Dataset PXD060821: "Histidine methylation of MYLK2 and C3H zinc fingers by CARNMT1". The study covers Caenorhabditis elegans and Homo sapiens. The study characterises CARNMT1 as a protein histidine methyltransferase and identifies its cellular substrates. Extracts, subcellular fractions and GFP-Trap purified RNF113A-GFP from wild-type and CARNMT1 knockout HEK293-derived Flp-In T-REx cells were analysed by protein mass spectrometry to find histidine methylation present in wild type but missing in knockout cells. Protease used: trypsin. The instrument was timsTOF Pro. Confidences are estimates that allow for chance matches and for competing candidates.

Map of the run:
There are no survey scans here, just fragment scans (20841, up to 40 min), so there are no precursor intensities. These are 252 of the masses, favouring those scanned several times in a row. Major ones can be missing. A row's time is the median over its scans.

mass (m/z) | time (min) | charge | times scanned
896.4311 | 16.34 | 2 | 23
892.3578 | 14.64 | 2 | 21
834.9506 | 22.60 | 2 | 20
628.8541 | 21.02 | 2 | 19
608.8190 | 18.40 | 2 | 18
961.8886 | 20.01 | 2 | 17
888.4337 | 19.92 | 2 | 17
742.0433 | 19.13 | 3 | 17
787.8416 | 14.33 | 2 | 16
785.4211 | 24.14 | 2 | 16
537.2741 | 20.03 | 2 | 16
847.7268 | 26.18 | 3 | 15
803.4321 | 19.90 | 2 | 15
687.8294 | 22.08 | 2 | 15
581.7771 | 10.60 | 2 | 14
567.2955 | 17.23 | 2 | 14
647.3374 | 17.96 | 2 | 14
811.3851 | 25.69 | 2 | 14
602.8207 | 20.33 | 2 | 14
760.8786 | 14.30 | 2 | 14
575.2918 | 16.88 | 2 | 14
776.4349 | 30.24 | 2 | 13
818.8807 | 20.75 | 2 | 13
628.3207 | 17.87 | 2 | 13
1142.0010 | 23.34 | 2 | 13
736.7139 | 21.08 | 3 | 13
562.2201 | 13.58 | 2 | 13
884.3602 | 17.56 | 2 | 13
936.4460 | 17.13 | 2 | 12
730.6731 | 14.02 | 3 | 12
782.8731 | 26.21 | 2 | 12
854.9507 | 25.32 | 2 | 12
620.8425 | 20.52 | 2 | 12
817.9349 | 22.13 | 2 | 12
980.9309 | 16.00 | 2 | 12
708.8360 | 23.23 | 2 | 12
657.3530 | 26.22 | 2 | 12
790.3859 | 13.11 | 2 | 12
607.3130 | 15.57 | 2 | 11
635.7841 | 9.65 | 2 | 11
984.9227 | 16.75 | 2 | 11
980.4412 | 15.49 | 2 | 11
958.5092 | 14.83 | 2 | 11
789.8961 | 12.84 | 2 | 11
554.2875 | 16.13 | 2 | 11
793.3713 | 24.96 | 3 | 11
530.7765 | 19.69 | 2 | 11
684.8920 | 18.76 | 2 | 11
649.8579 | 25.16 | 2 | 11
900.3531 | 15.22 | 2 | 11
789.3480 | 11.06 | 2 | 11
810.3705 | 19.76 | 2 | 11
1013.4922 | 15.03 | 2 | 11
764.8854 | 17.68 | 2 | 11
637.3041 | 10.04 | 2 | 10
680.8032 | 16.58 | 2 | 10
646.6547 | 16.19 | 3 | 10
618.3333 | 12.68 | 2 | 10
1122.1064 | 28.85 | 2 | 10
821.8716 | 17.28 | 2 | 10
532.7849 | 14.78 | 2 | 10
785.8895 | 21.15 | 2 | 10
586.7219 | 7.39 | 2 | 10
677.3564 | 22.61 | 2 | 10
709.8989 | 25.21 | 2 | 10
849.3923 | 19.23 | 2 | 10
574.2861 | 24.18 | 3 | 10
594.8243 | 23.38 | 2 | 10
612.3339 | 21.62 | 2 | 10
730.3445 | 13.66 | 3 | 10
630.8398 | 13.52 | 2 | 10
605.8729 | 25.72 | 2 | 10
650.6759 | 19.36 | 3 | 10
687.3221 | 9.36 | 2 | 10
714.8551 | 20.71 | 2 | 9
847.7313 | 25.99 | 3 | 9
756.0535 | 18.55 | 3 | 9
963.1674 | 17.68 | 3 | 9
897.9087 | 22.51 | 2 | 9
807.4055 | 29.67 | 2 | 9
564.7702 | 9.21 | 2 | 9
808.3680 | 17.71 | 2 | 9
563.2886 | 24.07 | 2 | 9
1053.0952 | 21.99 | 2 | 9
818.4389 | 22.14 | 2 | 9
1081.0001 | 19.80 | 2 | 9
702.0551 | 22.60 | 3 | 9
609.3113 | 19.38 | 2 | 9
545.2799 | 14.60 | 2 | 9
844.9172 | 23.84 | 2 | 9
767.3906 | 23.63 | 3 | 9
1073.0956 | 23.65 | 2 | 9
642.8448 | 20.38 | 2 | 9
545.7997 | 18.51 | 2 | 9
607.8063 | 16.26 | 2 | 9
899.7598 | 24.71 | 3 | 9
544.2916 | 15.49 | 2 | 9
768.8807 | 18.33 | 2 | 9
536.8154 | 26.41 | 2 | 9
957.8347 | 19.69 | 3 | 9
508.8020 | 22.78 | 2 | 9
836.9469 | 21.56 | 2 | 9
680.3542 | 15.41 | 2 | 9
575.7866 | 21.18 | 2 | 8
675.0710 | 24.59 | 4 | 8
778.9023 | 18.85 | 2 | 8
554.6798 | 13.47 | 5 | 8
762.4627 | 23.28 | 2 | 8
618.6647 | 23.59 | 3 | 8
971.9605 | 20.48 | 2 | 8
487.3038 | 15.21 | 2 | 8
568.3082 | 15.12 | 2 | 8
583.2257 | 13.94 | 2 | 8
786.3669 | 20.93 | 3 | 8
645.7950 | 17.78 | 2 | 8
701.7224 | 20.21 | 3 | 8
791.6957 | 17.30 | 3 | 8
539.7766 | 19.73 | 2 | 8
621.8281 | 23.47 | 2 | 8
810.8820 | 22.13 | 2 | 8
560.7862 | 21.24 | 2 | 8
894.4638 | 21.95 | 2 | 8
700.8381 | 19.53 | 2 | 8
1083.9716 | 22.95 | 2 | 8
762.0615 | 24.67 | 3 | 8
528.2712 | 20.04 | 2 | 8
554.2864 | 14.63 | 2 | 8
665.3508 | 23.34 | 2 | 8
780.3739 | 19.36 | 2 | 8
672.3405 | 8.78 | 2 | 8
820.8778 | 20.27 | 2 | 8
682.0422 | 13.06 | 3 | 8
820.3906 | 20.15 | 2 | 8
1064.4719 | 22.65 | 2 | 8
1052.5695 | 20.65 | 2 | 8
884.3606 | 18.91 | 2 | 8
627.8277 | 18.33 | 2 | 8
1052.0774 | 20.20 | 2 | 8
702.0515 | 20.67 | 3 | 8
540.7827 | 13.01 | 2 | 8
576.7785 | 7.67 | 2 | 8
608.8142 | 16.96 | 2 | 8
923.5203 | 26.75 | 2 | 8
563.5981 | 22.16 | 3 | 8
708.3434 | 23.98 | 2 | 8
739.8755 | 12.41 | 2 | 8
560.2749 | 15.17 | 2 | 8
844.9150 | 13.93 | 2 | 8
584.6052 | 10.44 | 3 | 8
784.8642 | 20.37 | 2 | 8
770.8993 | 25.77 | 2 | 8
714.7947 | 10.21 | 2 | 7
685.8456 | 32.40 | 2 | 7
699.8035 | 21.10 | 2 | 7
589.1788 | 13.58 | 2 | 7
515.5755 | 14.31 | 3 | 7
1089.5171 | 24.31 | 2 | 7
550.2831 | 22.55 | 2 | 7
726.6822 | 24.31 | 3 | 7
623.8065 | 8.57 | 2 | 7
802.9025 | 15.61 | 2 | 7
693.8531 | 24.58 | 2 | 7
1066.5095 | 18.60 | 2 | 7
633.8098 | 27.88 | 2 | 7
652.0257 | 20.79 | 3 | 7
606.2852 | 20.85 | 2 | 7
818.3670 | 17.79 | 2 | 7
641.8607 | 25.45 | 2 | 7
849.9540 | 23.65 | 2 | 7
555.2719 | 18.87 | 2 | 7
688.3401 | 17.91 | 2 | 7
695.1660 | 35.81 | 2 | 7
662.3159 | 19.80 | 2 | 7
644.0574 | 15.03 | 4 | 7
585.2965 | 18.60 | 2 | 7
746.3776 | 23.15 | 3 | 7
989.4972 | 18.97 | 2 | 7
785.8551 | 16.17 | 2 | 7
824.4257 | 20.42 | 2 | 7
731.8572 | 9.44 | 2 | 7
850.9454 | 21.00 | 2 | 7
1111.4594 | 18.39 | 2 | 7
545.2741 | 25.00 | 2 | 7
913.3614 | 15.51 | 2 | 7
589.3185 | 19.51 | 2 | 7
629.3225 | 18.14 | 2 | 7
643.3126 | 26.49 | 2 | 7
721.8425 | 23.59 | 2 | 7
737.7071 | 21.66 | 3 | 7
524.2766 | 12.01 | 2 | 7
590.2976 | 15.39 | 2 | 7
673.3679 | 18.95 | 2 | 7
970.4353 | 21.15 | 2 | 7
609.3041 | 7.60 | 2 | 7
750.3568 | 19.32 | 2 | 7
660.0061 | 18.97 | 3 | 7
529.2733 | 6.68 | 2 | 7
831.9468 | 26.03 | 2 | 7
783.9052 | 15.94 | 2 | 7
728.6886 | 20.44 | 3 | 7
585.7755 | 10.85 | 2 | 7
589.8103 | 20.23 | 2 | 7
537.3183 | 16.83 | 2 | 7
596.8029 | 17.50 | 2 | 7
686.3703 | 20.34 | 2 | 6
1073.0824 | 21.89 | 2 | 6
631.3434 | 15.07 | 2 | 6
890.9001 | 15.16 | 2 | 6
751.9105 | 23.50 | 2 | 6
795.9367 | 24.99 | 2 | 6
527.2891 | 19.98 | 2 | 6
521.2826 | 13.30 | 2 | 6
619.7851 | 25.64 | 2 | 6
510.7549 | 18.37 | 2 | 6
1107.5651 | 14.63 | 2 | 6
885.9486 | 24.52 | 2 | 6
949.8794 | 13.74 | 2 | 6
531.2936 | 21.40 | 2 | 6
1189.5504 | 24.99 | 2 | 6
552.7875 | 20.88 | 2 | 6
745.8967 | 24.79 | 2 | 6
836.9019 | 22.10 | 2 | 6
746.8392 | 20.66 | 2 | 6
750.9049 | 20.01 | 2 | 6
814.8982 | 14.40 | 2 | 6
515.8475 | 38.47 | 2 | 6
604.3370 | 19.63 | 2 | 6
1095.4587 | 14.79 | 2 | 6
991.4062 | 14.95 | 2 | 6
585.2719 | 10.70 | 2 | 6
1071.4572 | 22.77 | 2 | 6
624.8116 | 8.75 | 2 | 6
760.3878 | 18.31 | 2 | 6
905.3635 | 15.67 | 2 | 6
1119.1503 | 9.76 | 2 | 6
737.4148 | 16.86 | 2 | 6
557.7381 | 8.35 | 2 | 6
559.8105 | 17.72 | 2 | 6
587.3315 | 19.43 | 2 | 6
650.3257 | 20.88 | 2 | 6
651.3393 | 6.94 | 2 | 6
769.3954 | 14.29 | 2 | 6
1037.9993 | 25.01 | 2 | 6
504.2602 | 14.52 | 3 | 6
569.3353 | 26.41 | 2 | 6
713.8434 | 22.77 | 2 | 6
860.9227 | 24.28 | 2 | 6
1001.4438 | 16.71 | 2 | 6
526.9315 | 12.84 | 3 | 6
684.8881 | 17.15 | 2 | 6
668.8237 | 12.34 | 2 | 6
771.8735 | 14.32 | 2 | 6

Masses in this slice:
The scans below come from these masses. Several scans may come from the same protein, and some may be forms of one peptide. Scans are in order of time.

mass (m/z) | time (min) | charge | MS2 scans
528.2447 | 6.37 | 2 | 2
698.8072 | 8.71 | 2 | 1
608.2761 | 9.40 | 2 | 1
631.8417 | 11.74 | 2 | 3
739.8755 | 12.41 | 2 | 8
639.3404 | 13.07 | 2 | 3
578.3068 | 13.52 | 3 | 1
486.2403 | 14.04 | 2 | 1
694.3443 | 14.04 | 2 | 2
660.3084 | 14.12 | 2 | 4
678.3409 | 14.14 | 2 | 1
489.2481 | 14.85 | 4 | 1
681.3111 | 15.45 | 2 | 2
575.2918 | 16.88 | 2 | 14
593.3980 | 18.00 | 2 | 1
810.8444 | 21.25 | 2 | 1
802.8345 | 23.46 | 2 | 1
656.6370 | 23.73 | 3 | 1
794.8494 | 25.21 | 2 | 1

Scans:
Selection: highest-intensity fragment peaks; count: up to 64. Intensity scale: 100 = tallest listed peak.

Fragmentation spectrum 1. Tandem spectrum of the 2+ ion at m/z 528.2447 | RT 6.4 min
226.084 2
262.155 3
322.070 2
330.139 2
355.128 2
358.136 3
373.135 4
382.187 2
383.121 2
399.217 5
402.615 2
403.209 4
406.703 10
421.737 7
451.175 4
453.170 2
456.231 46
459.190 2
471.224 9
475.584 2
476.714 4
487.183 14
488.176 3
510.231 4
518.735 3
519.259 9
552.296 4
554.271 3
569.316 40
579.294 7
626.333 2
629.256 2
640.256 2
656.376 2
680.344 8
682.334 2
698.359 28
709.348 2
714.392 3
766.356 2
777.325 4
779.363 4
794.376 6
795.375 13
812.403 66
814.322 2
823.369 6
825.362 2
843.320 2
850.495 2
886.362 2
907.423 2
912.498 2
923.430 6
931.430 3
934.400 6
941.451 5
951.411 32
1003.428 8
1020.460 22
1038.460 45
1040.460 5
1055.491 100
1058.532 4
Possible peptides:
#1 NENEIGHSR (prob. 99%)
Protein: Sideroflexin-2 (SFXN2, Q96NB2, Homo sapiens)
Marked peaks: 262.16 [y(2)+], 399.22 [y(3)+], 456.23 [y(4)+], 569.32 [y(5)+], 698.36 [y(6)+], 812.40 [y(7)+], 406.70 [y(7)++], 941.45 [y(8)+], 471.22 [y(8)++], 358.14 [b(3)+], 487.18 [b(4)+], 382.19 [y(3)-NH3+], 552.30 [y(5)-NH3+], 680.34 [y(6)-H2O+], 794.38 [y(7)-H2O+], 795.38 [y(7)-NH3+], 923.43 [y(8)-H2O+], 226.08 [b(2)-H2O+], 640.26 [b(6)-NH3+], 777.33 [b(7)-NH3+], 330.14 [a(3)+], 1055.49 [precursor+], 355.13 [internal-ENE-H2O], 373.14 [internal-ENE]

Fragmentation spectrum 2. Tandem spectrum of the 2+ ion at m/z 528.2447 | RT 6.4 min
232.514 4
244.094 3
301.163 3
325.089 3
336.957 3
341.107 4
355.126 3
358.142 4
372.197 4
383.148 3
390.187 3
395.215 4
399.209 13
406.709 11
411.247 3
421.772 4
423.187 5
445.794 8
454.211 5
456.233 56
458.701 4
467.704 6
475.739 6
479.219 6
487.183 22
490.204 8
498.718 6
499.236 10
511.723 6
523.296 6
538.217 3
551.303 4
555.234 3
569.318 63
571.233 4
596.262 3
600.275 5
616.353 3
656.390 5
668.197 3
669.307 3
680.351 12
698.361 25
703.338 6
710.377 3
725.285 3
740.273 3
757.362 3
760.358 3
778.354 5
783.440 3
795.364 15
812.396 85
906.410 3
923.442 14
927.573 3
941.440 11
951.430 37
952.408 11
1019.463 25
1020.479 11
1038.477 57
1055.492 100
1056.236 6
The same precursor as scan 1 and at about the same time. Shared peaks include scan 1's b(4)+, y(3)+, y(4)+, y(5)+, y(6)+, y(7)+, y(7)++ and y(8)+.
Possible peptides:
#1 NENEIGHSR (prob. 99%)
Protein: Sideroflexin-2 (SFXN2, Q96NB2, Homo sapiens)
Marked peaks: 399.21 [y(3)+], 456.23 [y(4)+], 569.32 [y(5)+], 698.36 [y(6)+], 812.40 [y(7)+], 406.71 [y(7)++], 941.44 [y(8)+], 244.09 [b(2)+], 358.14 [b(3)+], 487.18 [b(4)+], 551.30 [y(5)-H2O+], 680.35 [y(6)-H2O+], 795.36 [y(7)-NH3+], 923.44 [y(8)-H2O+], 341.11 [b(3)-NH3+], 1055.49 [precursor+]

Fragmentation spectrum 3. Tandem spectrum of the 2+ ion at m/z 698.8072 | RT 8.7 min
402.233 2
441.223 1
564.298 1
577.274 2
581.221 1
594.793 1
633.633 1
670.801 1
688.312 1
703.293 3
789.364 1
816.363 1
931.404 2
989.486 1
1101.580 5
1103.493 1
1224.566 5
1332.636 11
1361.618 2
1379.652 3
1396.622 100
Possible peptides:
#1 GDASKEDIDTAM[+15.9949]K (prob. 90%)
Protein: Hydroxyacyl-coenzyme A dehydrogenase, mitochondrial (HADH, Q16836, Homo sapiens)
Marked peaks: 577.27 [y(10)++], 1224.57 [y(11)+], 703.29 [b(7)+], 816.36 [b(8)+], 931.40 [b(9)+], 1103.49 [b(11)+], 402.23 [y(4)-CH4SO+], 1396.62 [precursor+]

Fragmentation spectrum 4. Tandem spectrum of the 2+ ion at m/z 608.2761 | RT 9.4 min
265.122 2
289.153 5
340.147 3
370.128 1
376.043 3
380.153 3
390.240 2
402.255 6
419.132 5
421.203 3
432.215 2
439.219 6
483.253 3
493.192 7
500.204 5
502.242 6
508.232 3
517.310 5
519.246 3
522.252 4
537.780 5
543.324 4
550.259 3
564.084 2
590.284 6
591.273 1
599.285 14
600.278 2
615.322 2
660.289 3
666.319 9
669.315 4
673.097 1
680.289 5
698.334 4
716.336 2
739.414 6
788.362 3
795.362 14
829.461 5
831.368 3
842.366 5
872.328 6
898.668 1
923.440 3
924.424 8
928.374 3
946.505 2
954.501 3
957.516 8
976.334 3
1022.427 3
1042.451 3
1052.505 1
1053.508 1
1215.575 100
Possible peptides:
#1 YEKEFSQER (prob. 90%)
Protein: Palmitoyltransferase ZDHHC20 (ZDHHC20, Q5W0Z9, Homo sapiens)
Marked peaks: 432.22 [y(3)+], 519.25 [y(4)+], 666.32 [y(5)+], 795.36 [y(6)+], 923.44 [y(7)+], 1052.51 [y(8)+], 421.20 [b(3)+], 550.26 [b(4)+], 680.29 [b(5)-NH3+], 265.12 [a(2)+], 522.25 [a(4)+], 599.29 [precursor-H2O++], 1053.51 [y(8)+ isotope]

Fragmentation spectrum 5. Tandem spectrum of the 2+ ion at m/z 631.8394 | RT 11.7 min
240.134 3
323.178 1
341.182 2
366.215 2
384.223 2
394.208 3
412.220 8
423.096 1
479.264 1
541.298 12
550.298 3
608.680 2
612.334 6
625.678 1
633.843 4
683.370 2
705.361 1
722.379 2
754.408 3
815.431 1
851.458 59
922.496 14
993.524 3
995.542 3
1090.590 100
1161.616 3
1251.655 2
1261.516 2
Possible peptides:
#1 TAPAAPAAAPPAEK (prob. 99%)
Protein: Histone H1.2 (H1-2, P16403, Homo sapiens)
Marked peaks: 541.30 [y(5)+], 612.33 [y(6)+], 683.37 [y(7)+], 754.41 [y(8)+], 851.46 [y(9)+], 922.50 [y(10)+], 993.52 [y(11)+], 1090.59 [y(12)+], 1161.62 [y(13)+], 341.18 [b(4)+], 412.22 [b(5)+], 722.38 [b(9)+], 394.21 [b(5)-H2O+], 384.22 [a(5)+], 240.13 [internal-APA]

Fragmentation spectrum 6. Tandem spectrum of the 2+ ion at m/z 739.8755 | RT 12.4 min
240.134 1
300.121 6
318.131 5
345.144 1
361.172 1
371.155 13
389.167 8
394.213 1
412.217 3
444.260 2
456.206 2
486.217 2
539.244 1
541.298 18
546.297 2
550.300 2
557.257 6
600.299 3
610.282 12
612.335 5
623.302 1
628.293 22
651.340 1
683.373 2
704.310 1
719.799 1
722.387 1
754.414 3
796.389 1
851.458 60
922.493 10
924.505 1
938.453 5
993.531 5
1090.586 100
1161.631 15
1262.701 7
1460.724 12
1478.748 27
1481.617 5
Against scan 5, this peptide measures about 216.07 Da heavier. Shared peaks include scan 5's y(6)+, y(7)+, y(8)+, y(9)+, y(10)+, y(11)+, y(12)+ and y(13)+. Shifted by that mass: that scan's b(4)+ to 557.26 (b(6)+ here), b(5)+ to 628.29 (b(7)+ here), b(9)+ to 938.45 (b(11)+ here).
Possible peptides:
#1 SETAPAAPAAAPPAEK (prob. 99%)
Protein: Histone H1.2 (H1-2, P16403, Homo sapiens)
Marked peaks: 541.30 [y(5)+], 612.34 [y(6)+], 683.37 [y(7)+], 754.41 [y(8)+], 851.46 [y(9)+], 922.49 [y(10)+], 993.53 [y(11)+], 1090.59 [y(12)+], 1161.63 [y(13)+], 318.13 [b(3)+], 389.17 [b(4)+], 486.22 [b(5)+], 557.26 [b(6)+], 628.29 [b(7)+], 796.39 [b(9)+], 938.45 [b(11)+], 300.12 [b(3)-H2O+], 371.16 [b(4)-H2O+], 539.24 [b(6)-H2O+], 610.28 [b(7)-H2O+], 361.17 [a(4)+], 600.30 [a(7)+], 1478.75 [precursor+], 240.13 [internal-APA]

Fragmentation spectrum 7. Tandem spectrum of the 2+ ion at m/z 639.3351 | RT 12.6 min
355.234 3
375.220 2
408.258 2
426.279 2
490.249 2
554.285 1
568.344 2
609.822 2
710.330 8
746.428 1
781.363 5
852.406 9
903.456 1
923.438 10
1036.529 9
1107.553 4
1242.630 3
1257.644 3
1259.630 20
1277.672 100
Possible peptides:
#1 [+42.0106]-KALAAAGYDVEK (prob. 90%)
Protein: Histone H1.2 (H1-2, P16403, Homo sapiens) (or a close relative)
Marked peaks: 375.22 [y(3)+], 490.25 [y(4)+], 710.33 [y(6)+], 781.36 [y(7)+], 852.41 [y(8)+], 923.44 [y(9)+], 1036.53 [y(10)+], 1107.55 [y(11)+], 554.29 [y(11)++], 355.23 [b(3)+], 426.28 [b(4)+], 568.34 [b(6)+], 903.46 [b(9)+], 408.26 [b(4)-H2O+], 1277.67 [precursor+]

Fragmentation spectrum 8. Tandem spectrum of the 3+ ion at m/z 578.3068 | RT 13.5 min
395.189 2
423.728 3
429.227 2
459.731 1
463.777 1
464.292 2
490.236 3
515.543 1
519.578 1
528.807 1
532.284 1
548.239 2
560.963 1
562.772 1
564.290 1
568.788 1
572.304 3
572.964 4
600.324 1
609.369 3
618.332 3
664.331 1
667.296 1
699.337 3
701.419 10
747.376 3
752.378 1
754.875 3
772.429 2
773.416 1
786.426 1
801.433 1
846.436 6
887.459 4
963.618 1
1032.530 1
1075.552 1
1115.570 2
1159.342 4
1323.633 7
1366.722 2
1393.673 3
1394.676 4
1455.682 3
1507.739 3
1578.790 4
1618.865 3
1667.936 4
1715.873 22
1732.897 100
Possible peptides:
#1 [+26.0157]-KALAAAGYDVEKNNSR (prob. 85%)
Protein: Histone H1.2 (H1-2, P16403, Homo sapiens) (or a close relative)
Marked peaks: 490.24 [y(4)+], 618.33 [y(5)+], 747.38 [y(6)+], 846.44 [y(7)+], 423.73 [y(7)++], 562.77 [y(9)++], 1323.63 [y(12)+], 1394.68 [y(13)+], 1507.74 [y(14)+], 1578.79 [y(15)+], 609.37 [b(7)+], 772.43 [b(8)+], 887.46 [b(9)+], 1115.57 [b(11)+], 600.32 [y(5)-H2O+], 464.29 [b(5)-NH3+], 572.30 [precursor-H2O+++], 1732.90 [precursor+]

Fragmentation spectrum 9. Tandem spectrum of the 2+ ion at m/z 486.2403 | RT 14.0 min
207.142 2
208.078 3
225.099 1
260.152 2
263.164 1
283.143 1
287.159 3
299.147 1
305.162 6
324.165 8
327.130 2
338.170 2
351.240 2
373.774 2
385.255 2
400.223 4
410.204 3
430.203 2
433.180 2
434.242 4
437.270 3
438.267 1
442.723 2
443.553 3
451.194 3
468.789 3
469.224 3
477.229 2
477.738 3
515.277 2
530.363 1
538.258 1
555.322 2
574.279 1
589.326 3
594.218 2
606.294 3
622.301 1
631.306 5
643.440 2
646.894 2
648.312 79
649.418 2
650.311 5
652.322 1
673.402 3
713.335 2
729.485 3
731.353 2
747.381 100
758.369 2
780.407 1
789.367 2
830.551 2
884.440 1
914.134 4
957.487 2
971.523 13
Possible peptides:
#1 SHVYYFR (prob. 60%)
Protein: FERM, ARHGEF and pleckstrin domain-containing protein 1 (FARP1, Q9Y4F1, Homo sapiens), if the peptide is right
Marked peaks: 648.31 [y(4)+], 747.38 [y(5)+], 884.44 [y(6)+], 442.72 [y(6)++], 225.10 [b(2)+], 324.17 [b(3)+], 305.16 [y(2)-NH3+], 477.23 [precursor-H2O++]

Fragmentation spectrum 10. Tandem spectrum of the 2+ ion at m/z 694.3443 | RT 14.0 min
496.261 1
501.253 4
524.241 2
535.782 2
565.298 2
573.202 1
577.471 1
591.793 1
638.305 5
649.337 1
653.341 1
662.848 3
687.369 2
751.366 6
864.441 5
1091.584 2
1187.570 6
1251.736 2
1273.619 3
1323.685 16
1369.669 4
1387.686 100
Possible peptides:
#1 ISDAHLADTM[+15.9949]IGK (prob. 90%)
Protein: Spindlin-1 (SPIN1, Q9Y657, Homo sapiens)
Marked peaks: 565.30 [y(5)+], 751.37 [y(7)+], 864.44 [y(8)+], 501.25 [y(9)++], 1187.57 [y(11)+], 524.24 [b(5)+], 1387.69 [precursor+]

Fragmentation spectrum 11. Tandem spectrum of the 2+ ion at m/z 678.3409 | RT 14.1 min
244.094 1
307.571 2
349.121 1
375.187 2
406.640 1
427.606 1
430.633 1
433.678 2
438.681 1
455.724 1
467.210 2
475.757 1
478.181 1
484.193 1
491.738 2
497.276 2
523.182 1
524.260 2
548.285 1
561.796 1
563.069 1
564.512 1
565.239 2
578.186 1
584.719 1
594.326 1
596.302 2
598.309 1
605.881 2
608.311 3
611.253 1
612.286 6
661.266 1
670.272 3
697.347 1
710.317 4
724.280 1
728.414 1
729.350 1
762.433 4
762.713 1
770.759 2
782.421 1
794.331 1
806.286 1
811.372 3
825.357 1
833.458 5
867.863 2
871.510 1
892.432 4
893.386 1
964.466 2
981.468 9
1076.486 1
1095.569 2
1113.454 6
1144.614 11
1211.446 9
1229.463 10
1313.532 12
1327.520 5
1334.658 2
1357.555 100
Possible peptides:
#1 SGTNNHVTVAIEN (prob. 90%)
Protein: Palmitoyltransferase ZDHHC20 (ZDHHC20, Q5W0Z9, Homo sapiens)
Marked peaks: 375.19 [y(3)+], 611.25 [b(6)+], 710.32 [b(7)+], 811.37 [b(8)+], 455.72 [b(9)++], 981.47 [b(10)+], 244.09 [y(2)-H2O+], 794.33 [b(8)-NH3+], 892.43 [b(9)-H2O+], 964.47 [b(10)-NH3+]

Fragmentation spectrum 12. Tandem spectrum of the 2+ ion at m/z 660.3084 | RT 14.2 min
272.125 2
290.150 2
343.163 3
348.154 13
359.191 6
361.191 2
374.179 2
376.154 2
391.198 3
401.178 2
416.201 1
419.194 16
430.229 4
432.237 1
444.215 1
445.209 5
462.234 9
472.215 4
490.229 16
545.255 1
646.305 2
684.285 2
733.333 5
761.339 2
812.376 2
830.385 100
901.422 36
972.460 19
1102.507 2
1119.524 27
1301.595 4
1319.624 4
Possible peptides:
#1 AEFAAPSTDAPDK (prob. 99%)
Protein: Exosome complex component RRP43 (EXOSC8, Q96B26, Homo sapiens)
Marked peaks: 359.19 [y(3)+], 430.23 [y(4)+], 545.26 [y(5)+], 646.31 [y(6)+], 733.33 [y(7)+], 830.39 [y(8)+], 901.42 [y(9)+], 972.46 [y(10)+], 1119.52 [y(11)+], 348.15 [b(3)+], 419.19 [b(4)+], 490.23 [b(5)+], 812.38 [y(8)-H2O+], 1102.51 [y(11)-NH3+], 401.18 [b(4)-H2O+], 472.22 [b(5)-H2O+], 391.20 [a(4)+], 462.23 [a(5)+], 290.15 [internal-FAA]

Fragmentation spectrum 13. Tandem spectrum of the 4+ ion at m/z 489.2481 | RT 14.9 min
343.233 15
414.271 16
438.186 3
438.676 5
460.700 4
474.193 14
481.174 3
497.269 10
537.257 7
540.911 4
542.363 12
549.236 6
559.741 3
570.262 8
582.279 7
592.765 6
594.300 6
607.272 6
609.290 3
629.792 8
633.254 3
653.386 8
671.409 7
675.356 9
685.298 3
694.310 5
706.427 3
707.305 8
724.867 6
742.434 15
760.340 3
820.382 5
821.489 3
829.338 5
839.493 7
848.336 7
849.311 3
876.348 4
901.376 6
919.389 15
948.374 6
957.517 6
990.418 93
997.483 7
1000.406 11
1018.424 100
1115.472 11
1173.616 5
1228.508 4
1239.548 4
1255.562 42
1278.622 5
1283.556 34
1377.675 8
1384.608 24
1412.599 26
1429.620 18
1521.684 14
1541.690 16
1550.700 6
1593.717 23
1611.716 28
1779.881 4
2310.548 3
Possible peptides:
#1 S[+79.9663]ETAPAAPAAAPPAEKAPVK (prob. 60%)
#2 SET[+79.9663]APAAPAAAPPAEKAPVK (prob. 15%)
Protein: Histone H1.2 (H1-2, P16403, Homo sapiens), if the peptide is right
Marked peaks (best match): 343.23 [y(3)+], 414.27 [y(4)+], 542.36 [y(5)+], 671.41 [y(6)+], 742.43 [y(7)+], 839.49 [y(8)+], 876.35 [b(9)+], 1018.42 [b(11)+], 1115.47 [b(12)+], 1283.56 [b(14)+], 1412.60 [b(15)+], 1611.72 [b(17)+], 653.39 [y(6)-H2O+], 821.49 [y(8)-H2O+], 1000.41 [b(11)-H2O+], 1593.72 [b(17)-H2O+], 990.42 [a(11)+], 1255.56 [a(14)+], 1384.61 [a(15)+], 497.27 [internal-PAEKA]

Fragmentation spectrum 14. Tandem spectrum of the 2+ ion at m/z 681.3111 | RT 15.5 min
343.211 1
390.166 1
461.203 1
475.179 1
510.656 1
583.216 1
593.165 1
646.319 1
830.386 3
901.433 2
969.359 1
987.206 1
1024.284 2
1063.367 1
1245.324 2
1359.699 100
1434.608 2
Possible peptides:
#1 [+42.0106]-AEFAAPSTDAPDK (prob. 40%)
Protein: Exosome complex component RRP43 (EXOSC8, Q96B26, Homo sapiens), if the peptide is right
Marked peaks: 830.39 [y(8)+], 901.43 [y(9)+], 390.17 [b(3)+], 461.20 [b(4)+]

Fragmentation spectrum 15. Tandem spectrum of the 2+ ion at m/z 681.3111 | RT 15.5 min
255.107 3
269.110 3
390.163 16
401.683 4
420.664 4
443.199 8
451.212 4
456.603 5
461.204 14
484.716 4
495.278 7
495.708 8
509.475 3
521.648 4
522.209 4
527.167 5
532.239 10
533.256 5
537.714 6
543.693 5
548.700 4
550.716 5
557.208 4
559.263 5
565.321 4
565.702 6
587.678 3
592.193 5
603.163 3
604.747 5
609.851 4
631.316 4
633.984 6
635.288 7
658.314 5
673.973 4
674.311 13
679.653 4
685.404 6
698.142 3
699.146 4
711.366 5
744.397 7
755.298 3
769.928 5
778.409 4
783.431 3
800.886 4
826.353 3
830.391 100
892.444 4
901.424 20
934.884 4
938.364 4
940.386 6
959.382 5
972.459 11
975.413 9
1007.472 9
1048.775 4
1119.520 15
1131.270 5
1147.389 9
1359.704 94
Possible peptides:
#1 [+42.0106]-AEFAAPSTDAPDK (prob. 40%)
Protein: Exosome complex component RRP43 (EXOSC8, Q96B26, Homo sapiens), if the peptide is right
Marked peaks: 830.39 [y(8)+], 901.42 [y(9)+], 451.21 [y(9)++], 972.46 [y(10)+], 1119.52 [y(11)+], 390.16 [b(3)+], 461.20 [b(4)+], 532.24 [b(5)+], 443.20 [b(4)-H2O+]

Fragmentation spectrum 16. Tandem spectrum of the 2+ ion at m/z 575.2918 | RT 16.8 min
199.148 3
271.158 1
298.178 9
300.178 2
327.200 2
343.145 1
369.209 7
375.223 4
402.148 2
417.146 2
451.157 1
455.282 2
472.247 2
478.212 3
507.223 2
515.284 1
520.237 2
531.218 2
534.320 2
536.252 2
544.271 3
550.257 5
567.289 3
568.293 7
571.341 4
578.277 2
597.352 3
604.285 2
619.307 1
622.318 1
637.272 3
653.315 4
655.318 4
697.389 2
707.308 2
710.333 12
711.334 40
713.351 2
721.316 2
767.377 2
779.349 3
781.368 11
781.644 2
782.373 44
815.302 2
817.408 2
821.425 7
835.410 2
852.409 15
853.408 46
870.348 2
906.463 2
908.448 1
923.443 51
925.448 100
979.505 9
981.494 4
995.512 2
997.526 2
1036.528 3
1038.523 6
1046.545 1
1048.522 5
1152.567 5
Relative to scan 7, the neutral mass is about 128.09 Da lighter. The peaks in common include scan 7's y(3)+, y(6)+, y(7)+, y(8)+, y(9)+ and y(10)+.
Possible peptides:
#1 [+42.0106]-ALAAAGYDVEK (prob. 85%)
Protein: Histone H1.2 (H1-2, P16403, Homo sapiens) (or a close relative)
Marked peaks: 375.22 [y(3)+], 653.32 [y(5)+], 710.33 [y(6)+], 781.37 [y(7)+], 852.41 [y(8)+], 923.44 [y(9)+], 1036.53 [y(10)+], 298.18 [b(3)+], 369.21 [b(4)+], 327.20 [internal-LAAA]

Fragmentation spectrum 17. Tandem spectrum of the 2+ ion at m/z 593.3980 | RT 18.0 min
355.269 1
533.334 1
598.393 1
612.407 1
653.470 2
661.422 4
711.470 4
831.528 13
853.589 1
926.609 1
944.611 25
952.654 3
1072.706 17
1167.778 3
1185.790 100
Possible peptides:
#1 IKLGLKSLVSK (prob. 65%)
#2 IKLGIKSLVSK (prob. 30%)
Protein: Histone H1.2 (H1-2, P16403, Homo sapiens) (or a close relative)
Marked peaks (best match): 661.42 [y(6)+], 831.53 [y(8)+], 944.61 [y(9)+], 1072.71 [y(10)+], 355.27 [b(3)+], 653.47 [b(6)+], 853.59 [b(8)+], 952.65 [b(9)+], 926.61 [y(9)-H2O+], 1185.79 [precursor+]

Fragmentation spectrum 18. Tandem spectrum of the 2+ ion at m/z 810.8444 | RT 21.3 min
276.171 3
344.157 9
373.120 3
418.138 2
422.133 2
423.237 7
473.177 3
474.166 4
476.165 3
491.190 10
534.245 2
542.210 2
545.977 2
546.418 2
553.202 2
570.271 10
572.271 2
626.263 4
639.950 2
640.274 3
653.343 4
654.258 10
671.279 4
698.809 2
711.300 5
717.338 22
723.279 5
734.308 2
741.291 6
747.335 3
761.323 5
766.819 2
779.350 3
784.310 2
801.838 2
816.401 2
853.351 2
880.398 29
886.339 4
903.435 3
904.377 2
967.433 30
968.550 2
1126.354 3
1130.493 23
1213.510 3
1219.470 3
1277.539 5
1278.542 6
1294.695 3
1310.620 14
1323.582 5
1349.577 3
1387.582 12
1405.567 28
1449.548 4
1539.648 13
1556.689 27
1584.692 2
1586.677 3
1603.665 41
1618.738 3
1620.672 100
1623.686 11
Possible peptides:
#1 TNQM[+15.9949]YSYFM[+15.9949]FTR (prob. 99%)
Protein: Complex I intermediate-associated protein 30, mitochondrial (NDUFAF1, Q9Y375, Homo sapiens)
Marked peaks: 276.17 [y(2)+], 423.24 [y(3)+], 570.27 [y(4)+], 717.34 [y(5)+], 880.40 [y(6)+], 967.43 [y(7)+], 1130.49 [y(8)+], 1277.54 [y(9)+], 1405.57 [y(10)+], 344.16 [b(3)+], 491.19 [b(4)+], 654.26 [b(5)+], 741.29 [b(6)+], 653.34 [y(5)-CH4SO+], 816.40 [y(6)-CH4SO+], 903.44 [y(7)-CH4SO+], 1387.58 [y(10)-H2O+], 473.18 [b(4)-H2O+], 474.17 [b(4)-NH3+], 723.28 [b(6)-H2O+], 886.34 [b(7)-H2O+], 626.26 [a(5)+], 801.84 [precursor-H2O++], 1278.54 [y(9)+ isotope]

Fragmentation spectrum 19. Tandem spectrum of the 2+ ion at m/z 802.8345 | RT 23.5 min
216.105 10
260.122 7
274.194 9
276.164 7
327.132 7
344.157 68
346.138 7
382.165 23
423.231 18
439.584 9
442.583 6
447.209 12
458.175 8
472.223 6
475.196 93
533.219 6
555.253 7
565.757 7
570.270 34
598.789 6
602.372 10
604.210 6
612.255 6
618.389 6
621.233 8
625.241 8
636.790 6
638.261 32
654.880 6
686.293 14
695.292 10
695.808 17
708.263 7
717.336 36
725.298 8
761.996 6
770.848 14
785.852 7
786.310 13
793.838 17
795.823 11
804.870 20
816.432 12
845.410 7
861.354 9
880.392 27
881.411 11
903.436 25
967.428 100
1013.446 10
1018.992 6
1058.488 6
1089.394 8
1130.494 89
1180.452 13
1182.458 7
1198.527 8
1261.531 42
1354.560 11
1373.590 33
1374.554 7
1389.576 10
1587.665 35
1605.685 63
Against scan 18, the neutral mass is about 16.02 Da lighter. Shared peaks include that scan's b(3)+, y(2)+, y(3)+, y(4)+, y(5)+, y(6)+, y(7)+ and y(8)+. Moved by the same mass: that scan's y(9)+ to 1261.53, y(10)+ to 1389.58.
Possible peptides:
#1 TNQMYSYFM[+15.9949]FTR (prob. 90%)
Protein: Complex I intermediate-associated protein 30, mitochondrial (NDUFAF1, Q9Y375, Homo sapiens)
Marked peaks: 276.16 [y(2)+], 423.23 [y(3)+], 570.27 [y(4)+], 717.34 [y(5)+], 880.39 [y(6)+], 967.43 [y(7)+], 1130.49 [y(8)+], 565.76 [y(8)++], 1261.53 [y(9)+], 1389.58 [y(10)+], 695.29 [y(10)++], 344.16 [b(3)+], 475.20 [b(4)+], 638.26 [b(5)+], 725.30 [b(6)+], 1182.46 [b(9)+], 903.44 [y(7)-CH4SO+], 686.29 [y(10)-H2O++], 327.13 [b(3)-NH3+], 458.18 [b(4)-NH3+], 621.23 [b(5)-NH3+], 708.26 [b(6)-NH3+], 770.85 [precursor-CH4SO++], 793.84 [precursor-H2O++]

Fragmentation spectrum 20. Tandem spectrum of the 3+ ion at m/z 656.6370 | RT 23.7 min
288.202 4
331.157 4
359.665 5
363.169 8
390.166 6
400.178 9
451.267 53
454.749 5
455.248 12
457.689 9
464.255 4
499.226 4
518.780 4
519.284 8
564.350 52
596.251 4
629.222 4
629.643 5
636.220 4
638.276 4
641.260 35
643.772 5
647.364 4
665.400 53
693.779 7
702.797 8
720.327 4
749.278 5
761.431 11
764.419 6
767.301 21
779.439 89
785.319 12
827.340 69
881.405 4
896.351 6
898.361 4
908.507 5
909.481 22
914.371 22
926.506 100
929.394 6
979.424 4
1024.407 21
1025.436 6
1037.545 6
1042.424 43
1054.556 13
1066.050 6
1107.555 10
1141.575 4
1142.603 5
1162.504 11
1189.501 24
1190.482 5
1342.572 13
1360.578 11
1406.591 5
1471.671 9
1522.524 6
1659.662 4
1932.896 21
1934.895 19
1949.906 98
Possible peptides:
#1 KM[+15.9949]SYDWSQFNTLYLR (prob. 90%)
Protein: Complex I intermediate-associated protein 30, mitochondrial (NDUFAF1, Q9Y375, Homo sapiens)
Marked peaks: 288.20 [y(2)+], 451.27 [y(3)+], 564.35 [y(4)+], 665.40 [y(5)+], 779.44 [y(6)+], 926.51 [y(7)+], 1054.56 [y(8)+], 363.17 [b(3)+], 641.26 [b(5)+], 827.34 [b(6)+], 914.37 [b(7)+], 457.69 [b(7)++], 1042.42 [b(8)+], 1189.50 [b(9)+], 702.80 [b(11)++], 761.43 [y(6)-H2O+], 908.51 [y(7)-H2O+], 909.48 [y(7)-NH3+], 454.75 [y(7)-H2O++], 455.25 [y(7)-NH3++], 1037.55 [y(8)-NH3+], 518.78 [y(8)-H2O++], 896.35 [b(7)-H2O+], 1024.41 [b(8)-H2O+]

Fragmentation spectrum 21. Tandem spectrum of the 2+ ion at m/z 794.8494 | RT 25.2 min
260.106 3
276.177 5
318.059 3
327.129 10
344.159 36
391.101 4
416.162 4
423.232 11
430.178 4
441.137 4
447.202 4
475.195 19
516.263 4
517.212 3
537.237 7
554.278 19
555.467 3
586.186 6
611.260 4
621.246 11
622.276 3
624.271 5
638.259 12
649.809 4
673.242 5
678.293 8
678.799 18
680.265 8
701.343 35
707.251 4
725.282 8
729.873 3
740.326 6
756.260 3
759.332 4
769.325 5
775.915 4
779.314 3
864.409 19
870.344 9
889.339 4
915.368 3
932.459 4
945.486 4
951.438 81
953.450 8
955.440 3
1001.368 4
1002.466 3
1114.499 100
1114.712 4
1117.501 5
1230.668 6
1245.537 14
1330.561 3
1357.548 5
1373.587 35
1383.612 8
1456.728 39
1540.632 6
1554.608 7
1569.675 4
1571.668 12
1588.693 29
Compared with scan 19, this peptide measures about 15.97 Da lighter. Recurring here: that scan's b(3)+, b(4)+, b(5)+, b(6)+ and y(3)+. Moved by the same mass: that scan's y(6)+ to 864.41, y(7)+ to 951.44, y(8)+ to 1114.50, y(9)+ to 1245.54, y(10)+ to 1373.59.
Possible peptides:
#1 TNQMYSYFMFTR (prob. 99%)
Protein: Complex I intermediate-associated protein 30, mitochondrial (NDUFAF1, Q9Y375, Homo sapiens)
Marked peaks: 423.23 [y(3)+], 554.28 [y(4)+], 701.34 [y(5)+], 864.41 [y(6)+], 951.44 [y(7)+], 1114.50 [y(8)+], 1245.54 [y(9)+], 1373.59 [y(10)+], 344.16 [b(3)+], 475.20 [b(4)+], 638.26 [b(5)+], 725.28 [b(6)+], 678.29 [y(10)-H2O++], 678.80 [y(10)-NH3++], 327.13 [b(3)-NH3+], 621.25 [b(5)-NH3+], 870.34 [b(7)-H2O+], 447.20 [a(4)+], 1588.69 [precursor+], 260.11 [internal-QM]

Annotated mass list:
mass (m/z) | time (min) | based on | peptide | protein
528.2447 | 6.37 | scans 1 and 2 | NENEIGHSR | SFXN2
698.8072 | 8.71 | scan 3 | GDASKEDIDTAM[+15.9949]K | HADH
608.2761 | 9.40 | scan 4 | YEKEFSQER | ZDHHC20
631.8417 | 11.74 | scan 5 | TAPAAPAAAPPAEK | H1-2
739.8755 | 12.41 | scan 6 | SETAPAAPAAAPPAEK | H1-2
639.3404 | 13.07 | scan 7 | [+42.0106]-KALAAAGYDVEK | H1-2 (or a close relative)
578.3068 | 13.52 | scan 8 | [+26.0157]-KALAAAGYDVEKNNSR | H1-2 (or a close relative)
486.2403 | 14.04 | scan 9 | SHVYYFR (uncertain) | FARP1, if the peptide is right
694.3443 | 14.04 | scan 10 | ISDAHLADTM[+15.9949]IGK | SPIN1
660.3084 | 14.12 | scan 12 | AEFAAPSTDAPDK | EXOSC8
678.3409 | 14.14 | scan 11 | SGTNNHVTVAIEN | ZDHHC20
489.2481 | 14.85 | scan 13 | S[+79.9663]ETAPAAPAAAPPAEKAPVK (uncertain) | H1-2, if the peptide is right
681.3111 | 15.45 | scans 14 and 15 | [+42.0106]-AEFAAPSTDAPDK (only a guess) | EXOSC8, if the peptide is right
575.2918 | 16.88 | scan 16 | [+42.0106]-ALAAAGYDVEK | H1-2 (or a close relative)
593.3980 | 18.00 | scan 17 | IKLGLKSLVSK (I or L uncertain) | H1-2 (or a close relative)
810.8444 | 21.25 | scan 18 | TNQM[+15.9949]YSYFM[+15.9949]FTR | NDUFAF1
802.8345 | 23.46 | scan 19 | TNQMYSYFM[+15.9949]FTR | NDUFAF1
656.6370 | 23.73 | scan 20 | KM[+15.9949]SYDWSQFNTLYLR | NDUFAF1
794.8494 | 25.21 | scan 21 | TNQMYSYFMFTR | NDUFAF1

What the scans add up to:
- Scans 4 and 11: 2 peptides of Palmitoyltransferase ZDHHC20 (ZDHHC20, Q5W0Z9, Homo sapiens). These scans cover residues 94-102 and 353-365 of its 365 residues.
- Scans 5, 6, 7, 8, 16 and 17: 6 peptides of Histone H1.2 (H1-2, P16403, Homo sapiens). These scans cover residues 2-17 and 64-90 of its 213 residues. 4 of the peptides could also come from a close relative. Scan 13 may belong here too.
- Scans 18, 19, 20 and 21: 2 peptides of Complex I intermediate-associated protein 30, mitochondrial (NDUFAF1, Q9Y375, Homo sapiens). These scans cover residues 197-211 and 233-244 of its 327 residues.